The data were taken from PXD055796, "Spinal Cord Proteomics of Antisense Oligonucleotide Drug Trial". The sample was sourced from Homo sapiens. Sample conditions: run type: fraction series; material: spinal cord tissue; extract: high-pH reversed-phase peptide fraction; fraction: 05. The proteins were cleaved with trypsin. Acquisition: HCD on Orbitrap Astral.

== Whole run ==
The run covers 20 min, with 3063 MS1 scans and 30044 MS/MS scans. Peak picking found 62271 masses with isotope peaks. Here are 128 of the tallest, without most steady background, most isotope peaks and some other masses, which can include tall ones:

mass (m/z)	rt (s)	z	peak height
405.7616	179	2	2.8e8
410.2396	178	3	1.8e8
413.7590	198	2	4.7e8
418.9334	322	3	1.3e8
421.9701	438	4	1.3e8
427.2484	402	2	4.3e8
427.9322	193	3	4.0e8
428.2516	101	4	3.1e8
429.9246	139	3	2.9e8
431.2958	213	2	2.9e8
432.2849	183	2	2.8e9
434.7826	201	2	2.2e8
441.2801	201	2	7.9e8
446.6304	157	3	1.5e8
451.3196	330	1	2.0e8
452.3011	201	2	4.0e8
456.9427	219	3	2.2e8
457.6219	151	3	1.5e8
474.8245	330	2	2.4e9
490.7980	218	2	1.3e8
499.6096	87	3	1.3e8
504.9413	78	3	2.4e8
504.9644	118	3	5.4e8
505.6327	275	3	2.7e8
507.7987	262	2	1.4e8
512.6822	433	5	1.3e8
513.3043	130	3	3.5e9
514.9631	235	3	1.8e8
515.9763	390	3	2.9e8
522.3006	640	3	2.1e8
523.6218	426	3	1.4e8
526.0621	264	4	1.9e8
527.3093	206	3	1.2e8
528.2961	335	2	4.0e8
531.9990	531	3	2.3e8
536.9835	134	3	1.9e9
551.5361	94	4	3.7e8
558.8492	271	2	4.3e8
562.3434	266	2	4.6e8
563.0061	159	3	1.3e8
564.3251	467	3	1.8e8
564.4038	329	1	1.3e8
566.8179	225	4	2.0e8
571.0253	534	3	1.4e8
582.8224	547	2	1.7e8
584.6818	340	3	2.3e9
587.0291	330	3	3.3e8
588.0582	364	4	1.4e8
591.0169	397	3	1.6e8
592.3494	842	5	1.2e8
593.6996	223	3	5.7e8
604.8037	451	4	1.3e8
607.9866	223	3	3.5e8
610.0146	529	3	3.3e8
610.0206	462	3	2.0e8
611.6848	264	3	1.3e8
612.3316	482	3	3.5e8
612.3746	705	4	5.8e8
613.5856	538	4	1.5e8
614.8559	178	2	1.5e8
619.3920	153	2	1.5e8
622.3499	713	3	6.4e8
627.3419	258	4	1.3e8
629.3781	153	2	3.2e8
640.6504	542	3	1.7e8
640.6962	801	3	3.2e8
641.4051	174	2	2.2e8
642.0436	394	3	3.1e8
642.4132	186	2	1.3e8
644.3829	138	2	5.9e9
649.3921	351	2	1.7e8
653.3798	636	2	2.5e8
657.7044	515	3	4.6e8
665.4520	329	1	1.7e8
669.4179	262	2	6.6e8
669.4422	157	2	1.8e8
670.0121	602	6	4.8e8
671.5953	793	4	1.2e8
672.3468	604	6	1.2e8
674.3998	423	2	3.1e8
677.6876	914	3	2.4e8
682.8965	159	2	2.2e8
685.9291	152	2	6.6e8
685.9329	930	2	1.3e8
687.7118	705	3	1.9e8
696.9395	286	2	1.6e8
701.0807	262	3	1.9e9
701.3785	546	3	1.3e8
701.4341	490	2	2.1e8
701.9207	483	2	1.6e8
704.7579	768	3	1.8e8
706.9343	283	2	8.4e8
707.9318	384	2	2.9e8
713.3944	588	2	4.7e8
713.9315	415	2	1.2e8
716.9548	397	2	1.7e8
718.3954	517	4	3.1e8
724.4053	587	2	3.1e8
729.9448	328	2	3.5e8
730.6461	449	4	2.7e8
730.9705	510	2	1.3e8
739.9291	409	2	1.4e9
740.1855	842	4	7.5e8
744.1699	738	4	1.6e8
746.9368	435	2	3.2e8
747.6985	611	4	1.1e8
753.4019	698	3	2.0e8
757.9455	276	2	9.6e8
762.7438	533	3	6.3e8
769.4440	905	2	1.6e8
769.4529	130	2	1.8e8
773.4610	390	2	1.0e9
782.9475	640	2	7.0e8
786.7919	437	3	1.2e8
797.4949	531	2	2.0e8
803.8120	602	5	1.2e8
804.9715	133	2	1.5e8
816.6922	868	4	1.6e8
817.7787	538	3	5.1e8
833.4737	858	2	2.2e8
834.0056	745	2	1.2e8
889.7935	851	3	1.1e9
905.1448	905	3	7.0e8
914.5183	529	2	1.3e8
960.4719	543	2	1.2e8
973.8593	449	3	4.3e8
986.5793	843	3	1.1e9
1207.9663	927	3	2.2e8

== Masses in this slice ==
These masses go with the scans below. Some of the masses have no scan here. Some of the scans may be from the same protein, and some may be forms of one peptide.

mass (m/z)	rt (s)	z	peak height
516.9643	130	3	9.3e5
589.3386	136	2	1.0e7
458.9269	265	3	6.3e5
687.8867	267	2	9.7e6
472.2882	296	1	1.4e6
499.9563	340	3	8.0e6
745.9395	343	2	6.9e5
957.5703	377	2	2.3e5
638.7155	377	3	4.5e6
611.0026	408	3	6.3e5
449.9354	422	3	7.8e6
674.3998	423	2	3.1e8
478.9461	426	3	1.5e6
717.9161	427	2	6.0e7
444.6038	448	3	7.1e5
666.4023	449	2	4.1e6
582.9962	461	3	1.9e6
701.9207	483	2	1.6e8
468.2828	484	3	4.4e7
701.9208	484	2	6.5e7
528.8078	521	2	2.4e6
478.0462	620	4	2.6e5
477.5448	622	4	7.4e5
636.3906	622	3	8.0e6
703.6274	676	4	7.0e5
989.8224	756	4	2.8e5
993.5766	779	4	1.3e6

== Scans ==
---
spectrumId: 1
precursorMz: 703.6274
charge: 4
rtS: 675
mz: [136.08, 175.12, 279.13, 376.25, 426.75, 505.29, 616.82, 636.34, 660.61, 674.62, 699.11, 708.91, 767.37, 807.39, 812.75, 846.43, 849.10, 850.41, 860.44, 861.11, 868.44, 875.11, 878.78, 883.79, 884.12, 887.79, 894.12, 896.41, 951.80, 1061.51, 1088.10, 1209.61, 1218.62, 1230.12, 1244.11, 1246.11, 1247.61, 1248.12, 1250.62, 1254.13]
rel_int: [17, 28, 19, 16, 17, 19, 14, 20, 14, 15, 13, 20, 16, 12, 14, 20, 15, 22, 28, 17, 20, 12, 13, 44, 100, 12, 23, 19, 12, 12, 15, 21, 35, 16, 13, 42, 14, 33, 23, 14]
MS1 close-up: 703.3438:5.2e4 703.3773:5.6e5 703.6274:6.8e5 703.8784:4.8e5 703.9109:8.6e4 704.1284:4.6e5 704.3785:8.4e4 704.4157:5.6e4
Assigned peaks: 175.12 is y1+ +R, 708.91 is y9++, 1088.10 is y15++, 376.25 is b1+ +[TMTpro]-A, 505.29 is b2+ +E, 636.34 is b3+ +M, 767.37 is b4+ +M, 896.41 is b5+ +E, 850.41 is b12++, 846.43 is b16+++, 1209.61 is y17-NH3++, 699.11 is p-NH3++++, 136.08 is imm. Y
Top candidate: [TMTpro]-AEMMELNDRFASYIEK[TMTpro]VR via the M+1 peak [confident]
Protein: Glial fibrillary acidic protein (GFAP, P14136)

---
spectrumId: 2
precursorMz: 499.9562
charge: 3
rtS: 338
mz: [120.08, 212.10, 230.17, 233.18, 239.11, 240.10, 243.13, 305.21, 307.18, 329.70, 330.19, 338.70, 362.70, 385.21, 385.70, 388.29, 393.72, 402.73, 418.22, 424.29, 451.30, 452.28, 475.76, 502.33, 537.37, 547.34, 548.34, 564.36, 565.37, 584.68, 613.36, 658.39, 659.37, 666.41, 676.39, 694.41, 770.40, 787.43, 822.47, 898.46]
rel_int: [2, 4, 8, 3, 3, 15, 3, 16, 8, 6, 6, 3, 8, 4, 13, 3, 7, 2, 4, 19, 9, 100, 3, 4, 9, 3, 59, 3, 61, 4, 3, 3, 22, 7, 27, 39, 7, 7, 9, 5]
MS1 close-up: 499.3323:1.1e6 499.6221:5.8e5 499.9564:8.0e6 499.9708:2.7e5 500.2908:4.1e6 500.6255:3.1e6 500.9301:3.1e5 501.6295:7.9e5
Assigned peaks: 548.34 is y2+ +N[Ammonia-loss]K[TMTpro], 676.39 is y3+ +Q, 338.70 is y3++, 402.73 is y4++ +Q, 452.28 is b1+ +[TMTpro]-F, 565.37 is b2+ +L, 694.41 is b3+ +E, 822.47 is b4+ +Q, 659.37 is y3-NH3+, 330.19 is y3-NH3++, 787.43 is y4-NH3+, 424.29 is a1+, 537.37 is a2+, 666.41 is a3+, 243.13 is LE internal, 120.08 is imm. F, 305.21 is intact tag
Top candidate: [TMTpro]-FLEQQN[Ammonia-loss]K[TMTpro] [leaning]
Protein: Glial fibrillary acidic protein (GFAP, P14136) (or a close relative), if the peptide is right

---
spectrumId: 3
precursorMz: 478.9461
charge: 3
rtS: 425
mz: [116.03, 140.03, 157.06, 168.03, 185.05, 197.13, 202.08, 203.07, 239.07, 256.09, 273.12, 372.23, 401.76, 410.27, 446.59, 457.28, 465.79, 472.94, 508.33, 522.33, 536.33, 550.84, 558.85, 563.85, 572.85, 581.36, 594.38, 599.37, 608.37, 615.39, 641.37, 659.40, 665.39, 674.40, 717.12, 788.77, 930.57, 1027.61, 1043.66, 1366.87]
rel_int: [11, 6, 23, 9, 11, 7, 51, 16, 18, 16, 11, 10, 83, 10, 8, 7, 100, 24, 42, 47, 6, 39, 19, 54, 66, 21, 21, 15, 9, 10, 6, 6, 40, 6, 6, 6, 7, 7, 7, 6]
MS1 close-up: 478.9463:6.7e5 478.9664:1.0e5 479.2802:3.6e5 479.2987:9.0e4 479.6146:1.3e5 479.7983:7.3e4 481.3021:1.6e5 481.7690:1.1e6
Assigned peaks: 401.76 is b4++, 930.57 is b5+ +Q, 465.79 is b5++, 1043.66 is b6+ +L, 522.33 is b6++, 572.85 is b7++ +T, 608.37 is b8++ +A, 665.39 is b9++ +N, 202.08 is y2-H2O+, 203.07 is y2-NH3+, 273.12 is y3-H2O+, 457.28 is b5-NH3++, 563.85 is b7-H2O++, 599.37 is b8-H2O++, 472.94 is p-H2O+++
Top candidate: [TMTpro]-LRLDQLTANS [confident]
Protein: Glial fibrillary acidic protein (GFAP, P14136)

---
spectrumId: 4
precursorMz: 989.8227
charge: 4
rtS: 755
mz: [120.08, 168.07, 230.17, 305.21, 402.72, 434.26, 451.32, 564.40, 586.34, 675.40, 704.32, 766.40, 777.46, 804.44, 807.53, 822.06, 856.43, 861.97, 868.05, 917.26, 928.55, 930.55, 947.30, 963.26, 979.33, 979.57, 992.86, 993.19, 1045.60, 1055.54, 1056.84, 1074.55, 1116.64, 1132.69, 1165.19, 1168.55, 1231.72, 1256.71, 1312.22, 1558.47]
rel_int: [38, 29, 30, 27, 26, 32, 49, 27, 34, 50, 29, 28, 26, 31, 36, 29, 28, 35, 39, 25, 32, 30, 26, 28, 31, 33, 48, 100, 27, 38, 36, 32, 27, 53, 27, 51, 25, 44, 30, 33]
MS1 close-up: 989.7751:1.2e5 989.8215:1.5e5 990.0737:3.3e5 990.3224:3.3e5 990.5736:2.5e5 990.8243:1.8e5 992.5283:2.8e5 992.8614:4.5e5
Assigned peaks: 451.32 is y1+ +K[TMTpro], 564.40 is y2+ +L, 807.53 is y5+ +TAA, 1132.69 is y8+ +PDL, 868.05 is y11++ +VAK[TMTpro], 434.26 is b1+ +[TMTpro]-E, 675.40 is b3+ +LQ, 804.44 is b4+ +E, 1045.60 is b6+ +QL, 1116.64 is b7+ +A, 305.21 is intact tag
Top candidate: [TMTpro]-ELQEQLAR[Deamidated]QQVHVELDVAK[TMTpro]PDLTAALK[TMTpro] [tentative]
Protein: Glial fibrillary acidic protein (GFAP, P14136), if the peptide is right

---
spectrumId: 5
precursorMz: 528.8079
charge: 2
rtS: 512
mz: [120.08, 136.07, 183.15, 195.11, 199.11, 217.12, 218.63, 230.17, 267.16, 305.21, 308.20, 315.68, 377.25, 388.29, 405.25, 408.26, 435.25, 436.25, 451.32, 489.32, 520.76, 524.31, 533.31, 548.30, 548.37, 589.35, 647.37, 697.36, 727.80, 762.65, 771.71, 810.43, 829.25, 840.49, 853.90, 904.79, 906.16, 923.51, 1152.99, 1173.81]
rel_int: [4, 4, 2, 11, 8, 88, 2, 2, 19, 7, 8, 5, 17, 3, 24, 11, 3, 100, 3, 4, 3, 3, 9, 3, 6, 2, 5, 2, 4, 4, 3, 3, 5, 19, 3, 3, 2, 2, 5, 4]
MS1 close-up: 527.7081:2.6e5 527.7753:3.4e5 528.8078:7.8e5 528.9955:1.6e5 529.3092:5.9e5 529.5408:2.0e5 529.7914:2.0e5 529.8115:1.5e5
Assigned peaks: 217.12 is y2+ +PT, 524.31 is y5+ +PPL, 436.25 is b1+ +[TMTpro]-M, 533.31 is b2+ +P, 840.49 is b5+ +PPL, 199.11 is y2-H2O+, 408.26 is a1+, 195.11 is PP internal, 308.20 is PPL internal, 405.25 is PPPL internal, 305.21 is intact tag
Top candidate: [TMTpro]-MPPPLPT [leaning]
Protein: Glial fibrillary acidic protein (GFAP, P14136) (or a close relative), if the peptide is right

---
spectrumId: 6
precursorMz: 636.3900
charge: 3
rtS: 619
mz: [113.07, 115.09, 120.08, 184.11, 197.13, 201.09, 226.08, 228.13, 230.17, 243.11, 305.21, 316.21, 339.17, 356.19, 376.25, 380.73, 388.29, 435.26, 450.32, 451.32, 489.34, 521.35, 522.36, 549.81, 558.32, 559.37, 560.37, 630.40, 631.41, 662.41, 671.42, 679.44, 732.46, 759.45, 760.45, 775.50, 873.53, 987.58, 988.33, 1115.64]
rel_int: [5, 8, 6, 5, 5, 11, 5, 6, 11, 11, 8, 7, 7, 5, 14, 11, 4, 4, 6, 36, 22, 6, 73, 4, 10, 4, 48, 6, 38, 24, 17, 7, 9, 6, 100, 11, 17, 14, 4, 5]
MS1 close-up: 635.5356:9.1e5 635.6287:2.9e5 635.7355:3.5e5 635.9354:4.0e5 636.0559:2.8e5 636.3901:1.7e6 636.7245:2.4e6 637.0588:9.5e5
Assigned peaks: 451.32 is y1+ +K[TMTpro], 522.36 is y2+ +A, 679.44 is y3+ +R[Deamidated], 376.25 is b1+ +[TMTpro]-A, 489.34 is b2+ +L, 560.37 is b3+ +A, 631.41 is b4+ +A, 760.45 is b5+ +E, 873.53 is b6+ +L, 987.58 is b7+ +N, 1115.64 is b8+ +Q, 662.41 is y3-NH3+, 775.50 is y4-NH3+, 732.46 is a5+, 201.09 is AE internal, 228.13 is LN internal, 243.11 is NQ internal, 356.19 is LNQ internal, 305.21 is intact tag
Top candidate: [TMTpro]-ALAAELNQLR[Deamidated]AK[TMTpro] [fairly confident]
Protein: Glial fibrillary acidic protein (GFAP, P14136)

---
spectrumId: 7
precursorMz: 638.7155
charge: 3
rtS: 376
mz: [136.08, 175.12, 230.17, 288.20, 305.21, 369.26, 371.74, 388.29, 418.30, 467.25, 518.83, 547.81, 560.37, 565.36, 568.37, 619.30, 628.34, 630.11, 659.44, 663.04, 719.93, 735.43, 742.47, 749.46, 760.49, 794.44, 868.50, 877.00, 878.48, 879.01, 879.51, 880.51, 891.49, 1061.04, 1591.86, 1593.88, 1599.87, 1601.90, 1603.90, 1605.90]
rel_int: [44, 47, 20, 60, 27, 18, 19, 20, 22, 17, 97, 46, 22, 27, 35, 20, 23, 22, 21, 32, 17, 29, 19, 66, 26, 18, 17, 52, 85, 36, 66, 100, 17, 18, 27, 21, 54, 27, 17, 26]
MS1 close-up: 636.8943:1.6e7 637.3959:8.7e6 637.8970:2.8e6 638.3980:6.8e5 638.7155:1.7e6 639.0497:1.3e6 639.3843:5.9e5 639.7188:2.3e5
Assigned peaks: 175.12 is y1+ +R, 288.20 is y2+ +L, 369.26 is b1++ +[TMTpro]-K[TMTpro], 518.83 is b4++ +LAD, 568.37 is b5++ +V, 136.08 is imm. Y, 305.21 is intact tag
Top candidate: [TMTpro]-K[TMTpro]LADVYQAELR [confident]
Protein: Glial fibrillary acidic protein (GFAP, P14136)

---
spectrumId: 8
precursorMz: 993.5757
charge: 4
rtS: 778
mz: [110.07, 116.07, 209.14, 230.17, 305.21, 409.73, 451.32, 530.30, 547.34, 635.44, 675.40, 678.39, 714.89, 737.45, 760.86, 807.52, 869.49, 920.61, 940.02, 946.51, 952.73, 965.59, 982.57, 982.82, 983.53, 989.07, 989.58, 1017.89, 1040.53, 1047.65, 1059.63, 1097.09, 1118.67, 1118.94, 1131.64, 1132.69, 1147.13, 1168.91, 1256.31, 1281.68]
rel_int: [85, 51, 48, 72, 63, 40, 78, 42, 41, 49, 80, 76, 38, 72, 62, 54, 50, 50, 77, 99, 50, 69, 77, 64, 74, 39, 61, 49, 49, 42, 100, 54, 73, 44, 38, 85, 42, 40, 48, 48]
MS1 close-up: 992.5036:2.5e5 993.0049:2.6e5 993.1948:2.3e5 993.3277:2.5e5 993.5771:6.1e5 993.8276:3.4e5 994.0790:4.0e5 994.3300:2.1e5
Assigned peaks: 451.32 is y1+ +K[TMTpro], 635.44 is y3+ +AL, 807.52 is y5+ +TA, 920.61 is y6+ +L, 1132.69 is y8+ +PD, 547.34 is b2+ +[TMTpro]-EL, 675.40 is b3+ +Q, 1017.89 is b21+++, 989.07 is p-H2O++++, 110.07 is imm. H, 305.21 is intact tag
Top candidate: [TMTpro]-ELQEQLARQQVH[Oxidation]VELDVAK[TMTpro]PDLTAALK[TMTpro] [doubtful]; or [TMTpro]-ELQEQLARQQVHVELDVAK[TMTpro]P[Oxidation]DLTAALK[TMTpro] [doubtful]
Same sequence; the site is what is uncertain.
Protein: Glial fibrillary acidic protein (GFAP, P14136), if the peptide is right

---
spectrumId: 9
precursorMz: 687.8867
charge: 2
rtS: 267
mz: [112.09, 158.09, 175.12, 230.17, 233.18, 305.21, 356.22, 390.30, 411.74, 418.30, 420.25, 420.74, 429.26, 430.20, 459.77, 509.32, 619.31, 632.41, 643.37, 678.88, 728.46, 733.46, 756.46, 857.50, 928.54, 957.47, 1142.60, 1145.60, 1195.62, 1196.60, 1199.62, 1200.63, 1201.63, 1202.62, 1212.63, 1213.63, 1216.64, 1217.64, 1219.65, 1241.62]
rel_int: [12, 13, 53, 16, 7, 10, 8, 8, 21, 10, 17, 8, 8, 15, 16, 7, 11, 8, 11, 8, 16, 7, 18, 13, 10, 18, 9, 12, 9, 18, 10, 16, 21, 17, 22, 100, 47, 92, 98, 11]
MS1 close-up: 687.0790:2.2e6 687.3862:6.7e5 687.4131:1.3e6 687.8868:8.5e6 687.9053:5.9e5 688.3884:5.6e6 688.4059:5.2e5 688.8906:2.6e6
Assigned peaks: 175.12 is y1+ +R, 619.31 is y6+, 957.47 is y9+ +D[Dehydrated]QL, 418.30 is b1+ +[TMTpro]-L, 643.37 is b3+ +D[Dehydrated]Q, 756.46 is b4+ +L, 857.50 is b5+ +T, 928.54 is b6+ +A, 158.09 is y1-NH3+, 430.20 is y4-NH3+, 390.30 is a1+, 728.46 is a4+, 678.88 is p-H2O++, 112.09 is imm. R-NH3, 305.21 is intact tag
Top candidate: [TMTpro]-LD[Dehydrated]QLTANSAR [fairly confident]
Protein: Glial fibrillary acidic protein (GFAP, P14136)

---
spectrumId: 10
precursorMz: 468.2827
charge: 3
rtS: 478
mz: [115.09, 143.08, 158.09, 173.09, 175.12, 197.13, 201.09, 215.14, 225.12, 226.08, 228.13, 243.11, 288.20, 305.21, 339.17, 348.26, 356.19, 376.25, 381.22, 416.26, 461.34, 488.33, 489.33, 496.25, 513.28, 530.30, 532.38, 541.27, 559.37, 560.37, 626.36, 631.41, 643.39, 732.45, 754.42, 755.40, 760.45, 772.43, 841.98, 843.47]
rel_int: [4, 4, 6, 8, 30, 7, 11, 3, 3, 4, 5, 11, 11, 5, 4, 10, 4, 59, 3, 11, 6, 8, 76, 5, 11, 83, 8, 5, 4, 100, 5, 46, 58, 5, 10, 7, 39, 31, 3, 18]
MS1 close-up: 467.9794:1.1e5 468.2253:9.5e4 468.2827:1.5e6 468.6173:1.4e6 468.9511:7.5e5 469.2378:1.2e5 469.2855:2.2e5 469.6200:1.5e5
Against scan 6, this peptide measures about 504.32 Da lighter. The peaks in common include scan 6's b1+, b2+, b3+, b4+ and b5+. Shifted by that mass: that scan's y3+ to 175.12 (y1+ here).
Assigned peaks: 175.12 is y1+ +R, 288.20 is y2+ +L, 416.26 is y3+ +Q, 530.30 is y4+ +N, 643.39 is y5+ +L, 772.43 is y6+ +E, 843.47 is y7+ +A, 376.25 is b1+ +[TMTpro]-A, 489.33 is b2+ +L, 560.37 is b3+ +A, 631.41 is b4+ +A, 760.45 is b5+ +E, 158.09 is y1-NH3+, 513.28 is y4-NH3+, 626.36 is y5-NH3+, 754.42 is y6-H2O+, 755.40 is y6-NH3+, 348.26 is a1+, 461.34 is a2+, 532.38 is a3+, 732.45 is a5+, 115.09 is AA-CO internal, 143.08 is AA internal, 173.09 is AE-CO internal, 201.09 is AE internal, 228.13 is LN internal, 243.11 is NQ internal, 356.19 is LNQ internal, 305.21 is intact tag
Top candidate: [TMTpro]-ALAAELNQLR [confident]
Protein: Glial fibrillary acidic protein (GFAP, P14136)

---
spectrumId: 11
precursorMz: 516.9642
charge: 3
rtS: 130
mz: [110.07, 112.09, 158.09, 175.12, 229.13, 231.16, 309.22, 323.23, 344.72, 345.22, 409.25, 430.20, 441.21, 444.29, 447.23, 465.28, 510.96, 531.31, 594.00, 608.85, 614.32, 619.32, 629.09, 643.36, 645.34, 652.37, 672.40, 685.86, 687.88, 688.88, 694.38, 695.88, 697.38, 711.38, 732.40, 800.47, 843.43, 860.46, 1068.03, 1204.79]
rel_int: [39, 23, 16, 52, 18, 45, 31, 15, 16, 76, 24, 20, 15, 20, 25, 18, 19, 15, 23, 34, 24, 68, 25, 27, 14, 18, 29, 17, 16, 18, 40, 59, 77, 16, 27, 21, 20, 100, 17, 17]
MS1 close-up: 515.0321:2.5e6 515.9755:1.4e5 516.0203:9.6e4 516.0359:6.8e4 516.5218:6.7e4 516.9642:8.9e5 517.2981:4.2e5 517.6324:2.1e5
Assigned peaks: 175.12 is y1+ +R, 447.23 is y4+ +NSA, 619.32 is y6+ +TA, 732.40 is y7+ +L, 860.46 is y8+ +Q, 231.16 is b1++ +[TMTpro]-R, 345.22 is b3++ +LD, 409.25 is b4++ +Q, 608.85 is b8++, 652.37 is b9++ +S, 687.88 is b10++ +A, 158.09 is y1-NH3+, 229.13 is y2-NH3+, 430.20 is y4-NH3+, 843.43 is y8-NH3+, 672.40 is b3-NH3+, 643.36 is b9-H2O++, 510.96 is p-H2O+++, 112.09 is imm. R-NH3
Top candidate: [TMTpro]-RLDQLTANSAR [confident]
Protein: Glial fibrillary acidic protein (GFAP, P14136)

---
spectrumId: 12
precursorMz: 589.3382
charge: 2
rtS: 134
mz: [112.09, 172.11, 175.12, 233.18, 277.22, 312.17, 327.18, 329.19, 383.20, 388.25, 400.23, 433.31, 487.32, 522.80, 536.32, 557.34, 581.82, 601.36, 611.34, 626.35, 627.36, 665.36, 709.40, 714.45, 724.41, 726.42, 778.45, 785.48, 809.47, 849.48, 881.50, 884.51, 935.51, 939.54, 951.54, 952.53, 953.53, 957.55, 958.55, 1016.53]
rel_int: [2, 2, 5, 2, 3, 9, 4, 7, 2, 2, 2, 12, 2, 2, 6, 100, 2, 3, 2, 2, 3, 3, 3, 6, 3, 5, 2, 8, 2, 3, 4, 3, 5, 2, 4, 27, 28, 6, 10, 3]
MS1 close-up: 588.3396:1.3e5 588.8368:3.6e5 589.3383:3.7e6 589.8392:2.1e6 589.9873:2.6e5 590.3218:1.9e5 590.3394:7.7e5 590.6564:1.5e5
Assigned peaks: 175.12 is y1+ +R, 329.19 is y3+ +PG, 400.23 is y4+ +A, 627.36 is y7+ +GGL, 726.42 is y8+ +V, 665.36 is b4+, 778.45 is b5+ +L, 849.48 is b6+ +A, 312.17 is y3-NH3+, 383.20 is y4-NH3+, 709.40 is y8-NH3+, 487.32 is b2-CH4SO+, 601.36 is b4-CH4SO+, 714.45 is b5-CH4SO+, 785.48 is b6-CH4SO+, 557.34 is p-CH4SO++, 112.09 is imm. R-NH3
Top candidate: [TMTpro]-M[Oxidation]VGGLAPGR [fairly confident]
Protein: Glial fibrillary acidic protein (GFAP, P14136)

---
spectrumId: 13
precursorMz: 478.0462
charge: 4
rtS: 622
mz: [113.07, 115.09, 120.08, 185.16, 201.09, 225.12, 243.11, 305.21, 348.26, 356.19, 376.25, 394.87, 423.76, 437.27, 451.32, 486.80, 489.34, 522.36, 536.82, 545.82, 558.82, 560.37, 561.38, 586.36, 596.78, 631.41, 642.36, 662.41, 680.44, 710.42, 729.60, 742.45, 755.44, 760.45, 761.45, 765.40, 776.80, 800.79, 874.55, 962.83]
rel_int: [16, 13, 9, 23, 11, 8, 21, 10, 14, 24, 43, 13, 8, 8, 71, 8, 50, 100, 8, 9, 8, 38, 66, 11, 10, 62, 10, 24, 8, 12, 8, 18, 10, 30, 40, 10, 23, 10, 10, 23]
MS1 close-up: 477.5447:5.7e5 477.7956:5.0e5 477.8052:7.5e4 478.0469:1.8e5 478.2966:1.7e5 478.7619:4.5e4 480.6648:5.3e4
Assigned peaks: 451.32 is y1+ +K[TMTpro], 522.36 is y2+ +A, 376.25 is b1+ +[TMTpro]-A, 489.34 is b2+ +L, 560.37 is b3+ +A, 631.41 is b4+ +A, 760.45 is b5+ +E, 348.26 is a1+, 201.09 is AE internal, 305.21 is intact tag, 561.38 is b3+ 13C, 761.45 is b5+ 13C
Top candidate: [TMTpro]-ALAAELN[Deamidated]QLRAK[TMTpro] via the M+2 peak [leaning]; or [TMTpro]-ALAAELNQ[Deamidated]LRAK[TMTpro] via the M+2 peak [doubtful]
Protein: Glial fibrillary acidic protein (GFAP, P14136)

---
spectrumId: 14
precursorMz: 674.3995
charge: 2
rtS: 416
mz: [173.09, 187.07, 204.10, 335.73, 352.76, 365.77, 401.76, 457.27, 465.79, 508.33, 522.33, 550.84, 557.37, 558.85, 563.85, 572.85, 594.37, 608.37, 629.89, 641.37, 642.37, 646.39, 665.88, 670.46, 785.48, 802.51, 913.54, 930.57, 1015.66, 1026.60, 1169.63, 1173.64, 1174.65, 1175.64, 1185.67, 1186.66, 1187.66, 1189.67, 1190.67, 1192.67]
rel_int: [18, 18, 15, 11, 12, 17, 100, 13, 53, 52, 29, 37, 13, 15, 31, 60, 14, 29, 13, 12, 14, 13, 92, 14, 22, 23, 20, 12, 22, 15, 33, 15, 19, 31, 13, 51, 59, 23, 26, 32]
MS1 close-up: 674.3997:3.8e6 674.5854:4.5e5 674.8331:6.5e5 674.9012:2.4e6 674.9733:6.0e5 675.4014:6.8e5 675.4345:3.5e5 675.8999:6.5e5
Relative to scan 3, this peptide measures about 87.03 Da lighter. The peaks in common include that scan's b4++, b5+, b5++, b6++, b7++ and b8++.
Assigned peaks: 204.10 is y2+ +AN, 802.51 is b4+, 401.76 is b4++, 930.57 is b5+ +Q, 465.79 is b5++, 522.33 is b6++ +L, 572.85 is b7++ +T, 608.37 is b8++ +A, 187.07 is y2-NH3+, 557.37 is b2-NH3+, 670.46 is b3-NH3+, 785.48 is b4-NH3+, 913.54 is b5-NH3+, 457.27 is b5-NH3++, 563.85 is b7-H2O++, 665.88 is p-NH3++, 173.09 is TA internal
Top candidate: [TMTpro]-LRLDQLTAN [confident]
Protein: Glial fibrillary acidic protein (GFAP, P14136)

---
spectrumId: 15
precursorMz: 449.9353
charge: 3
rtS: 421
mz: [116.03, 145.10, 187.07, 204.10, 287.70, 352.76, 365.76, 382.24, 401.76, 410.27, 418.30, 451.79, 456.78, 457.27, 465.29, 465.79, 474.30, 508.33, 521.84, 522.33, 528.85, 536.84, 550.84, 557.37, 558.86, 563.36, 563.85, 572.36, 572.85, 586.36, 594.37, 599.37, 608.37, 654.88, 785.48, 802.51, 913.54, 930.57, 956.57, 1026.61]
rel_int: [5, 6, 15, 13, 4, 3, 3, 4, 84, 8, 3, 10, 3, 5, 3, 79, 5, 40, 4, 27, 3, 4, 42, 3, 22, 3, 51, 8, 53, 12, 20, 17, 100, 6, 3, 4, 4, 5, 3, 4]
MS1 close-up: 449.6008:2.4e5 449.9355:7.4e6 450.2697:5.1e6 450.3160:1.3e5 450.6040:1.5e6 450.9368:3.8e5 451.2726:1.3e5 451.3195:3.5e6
Same neutral mass as scan 14, at another charge and at about the same time. Recurring here: that scan's b4+, b4++, b5+, b5++, b6++, b7++, b8++ and y2+.
Assigned peaks: 204.10 is y2+ +AN, 418.30 is b1+ +[TMTpro]-L, 287.70 is b2++ +R, 802.51 is b4+ +LD, 401.76 is b4++, 930.57 is b5+ +Q, 465.79 is b5++, 522.33 is b6++ +L, 572.85 is b7++ +T, 608.37 is b8++ +A, 116.03 is y1-NH3+, 187.07 is y2-NH3+, 557.37 is b2-NH3+, 785.48 is b4-NH3+, 913.54 is b5-NH3+, 456.78 is b5-H2O++, 457.27 is b5-NH3++, 563.85 is b7-H2O++, 599.37 is b8-H2O++
Top candidate: [TMTpro]-LRLDQLTAN [confident]
Protein: Glial fibrillary acidic protein (GFAP, P14136)

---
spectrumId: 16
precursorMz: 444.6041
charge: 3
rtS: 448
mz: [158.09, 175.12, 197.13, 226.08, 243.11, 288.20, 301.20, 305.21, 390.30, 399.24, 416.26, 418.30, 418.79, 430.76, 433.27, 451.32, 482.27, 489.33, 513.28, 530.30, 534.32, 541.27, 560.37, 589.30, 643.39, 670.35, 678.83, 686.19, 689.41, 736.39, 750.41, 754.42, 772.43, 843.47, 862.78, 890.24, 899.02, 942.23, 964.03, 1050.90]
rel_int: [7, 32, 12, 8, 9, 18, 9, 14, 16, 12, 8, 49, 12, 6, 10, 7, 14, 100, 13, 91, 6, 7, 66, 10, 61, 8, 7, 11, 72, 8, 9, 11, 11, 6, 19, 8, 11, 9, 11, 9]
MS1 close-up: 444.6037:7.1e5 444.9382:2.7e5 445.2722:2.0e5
Relative to scan 10, the neutral mass is about 71.04 Da lighter. The peaks in common include scan 10's y1+, y2+, y3+, y4+, y5+, y6+ and y7+. Moved by the same mass: that scan's b2+ to 418.30 (b1+ here), b3+ to 489.33 (b2+ here), b4+ to 560.37 (b3+ here), b5+ to 689.41 (b4+ here).
Assigned peaks: 175.12 is y1+ +R, 288.20 is y2+ +L, 416.26 is y3+ +Q, 530.30 is y4+ +N, 643.39 is y5+ +L, 772.43 is y6+ +E, 843.47 is y7+ +A, 418.30 is b1+ +[TMTpro]-L, 489.33 is b2+ +A, 560.37 is b3+ +A, 689.41 is b4+ +E, 158.09 is y1-NH3+, 399.24 is y3-NH3+, 513.28 is y4-NH3+, 754.42 is y6-H2O+, 390.30 is a1+, 243.11 is NQ internal, 305.21 is intact tag
Top candidate: [TMTpro]-LAAELNQLR [confident]
Protein: Glial fibrillary acidic protein (GFAP, P14136)

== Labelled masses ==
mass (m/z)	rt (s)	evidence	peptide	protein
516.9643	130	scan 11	[TMTpro]-RLDQLTANSAR	GFAP
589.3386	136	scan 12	[TMTpro]-M[Oxidation]VGGLAPGR	GFAP
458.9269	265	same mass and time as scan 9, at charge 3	[TMTpro]-LD[Dehydrated]QLTANSAR	GFAP
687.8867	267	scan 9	[TMTpro]-LD[Dehydrated]QLTANSAR	GFAP
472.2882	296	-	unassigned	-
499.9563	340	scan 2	[TMTpro]-FLEQQN[Ammonia-loss]K[TMTpro] (uncertain)	GFAP (or a close relative), if the peptide is right
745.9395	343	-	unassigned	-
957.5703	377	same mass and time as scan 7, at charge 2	[TMTpro]-K[TMTpro]LADVYQAELR	GFAP
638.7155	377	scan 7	[TMTpro]-K[TMTpro]LADVYQAELR	GFAP
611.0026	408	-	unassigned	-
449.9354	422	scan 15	[TMTpro]-LRLDQLTAN	GFAP
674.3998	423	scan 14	[TMTpro]-LRLDQLTAN	GFAP
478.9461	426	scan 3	[TMTpro]-LRLDQLTANS	GFAP
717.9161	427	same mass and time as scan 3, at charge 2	[TMTpro]-LRLDQLTANS	GFAP
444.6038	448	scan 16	[TMTpro]-LAAELNQLR	GFAP
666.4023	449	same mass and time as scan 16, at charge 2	[TMTpro]-LAAELNQLR	GFAP
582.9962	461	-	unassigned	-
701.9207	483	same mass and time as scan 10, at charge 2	[TMTpro]-ALAAELNQLR	GFAP
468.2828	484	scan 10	[TMTpro]-ALAAELNQLR	GFAP
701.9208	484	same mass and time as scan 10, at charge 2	[TMTpro]-ALAAELNQLR	GFAP
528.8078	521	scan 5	[TMTpro]-MPPPLPT (uncertain)	GFAP (or a close relative), if the peptide is right
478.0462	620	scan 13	[TMTpro]-ALAAELN[Deamidated]QLRAK[TMTpro] via the M+2 peak (uncertain)	GFAP
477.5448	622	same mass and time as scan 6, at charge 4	[TMTpro]-ALAAELNQLR[Deamidated]AK[TMTpro]	GFAP
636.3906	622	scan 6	[TMTpro]-ALAAELNQLR[Deamidated]AK[TMTpro]	GFAP
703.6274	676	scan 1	[TMTpro]-AEMMELNDRFASYIEK[TMTpro]VR via the M+1 peak	GFAP
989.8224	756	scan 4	[TMTpro]-ELQEQLAR[Deamidated]QQVHVELDVAK[TMTpro]PDLTAALK[TMTpro] (only a guess)	GFAP, if the peptide is right
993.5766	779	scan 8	[TMTpro]-ELQEQLARQQVH[Oxidation]VELDVAK[TMTpro]PDLTAALK[TMTpro] (only a guess)	GFAP, if the peptide is right

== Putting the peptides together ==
- Scans 1, 3, 6, 7, 9, 10, 11, 12, 13, 14, 15 and 16: 10 peptides of Glial fibrillary acidic protein (GFAP, P14136). These scans cover residues 21-29, 71-88, 96-107, 111-121 and 125-136 of its 432 residues. Scans 2, 4, 5 and 8 may belong here too.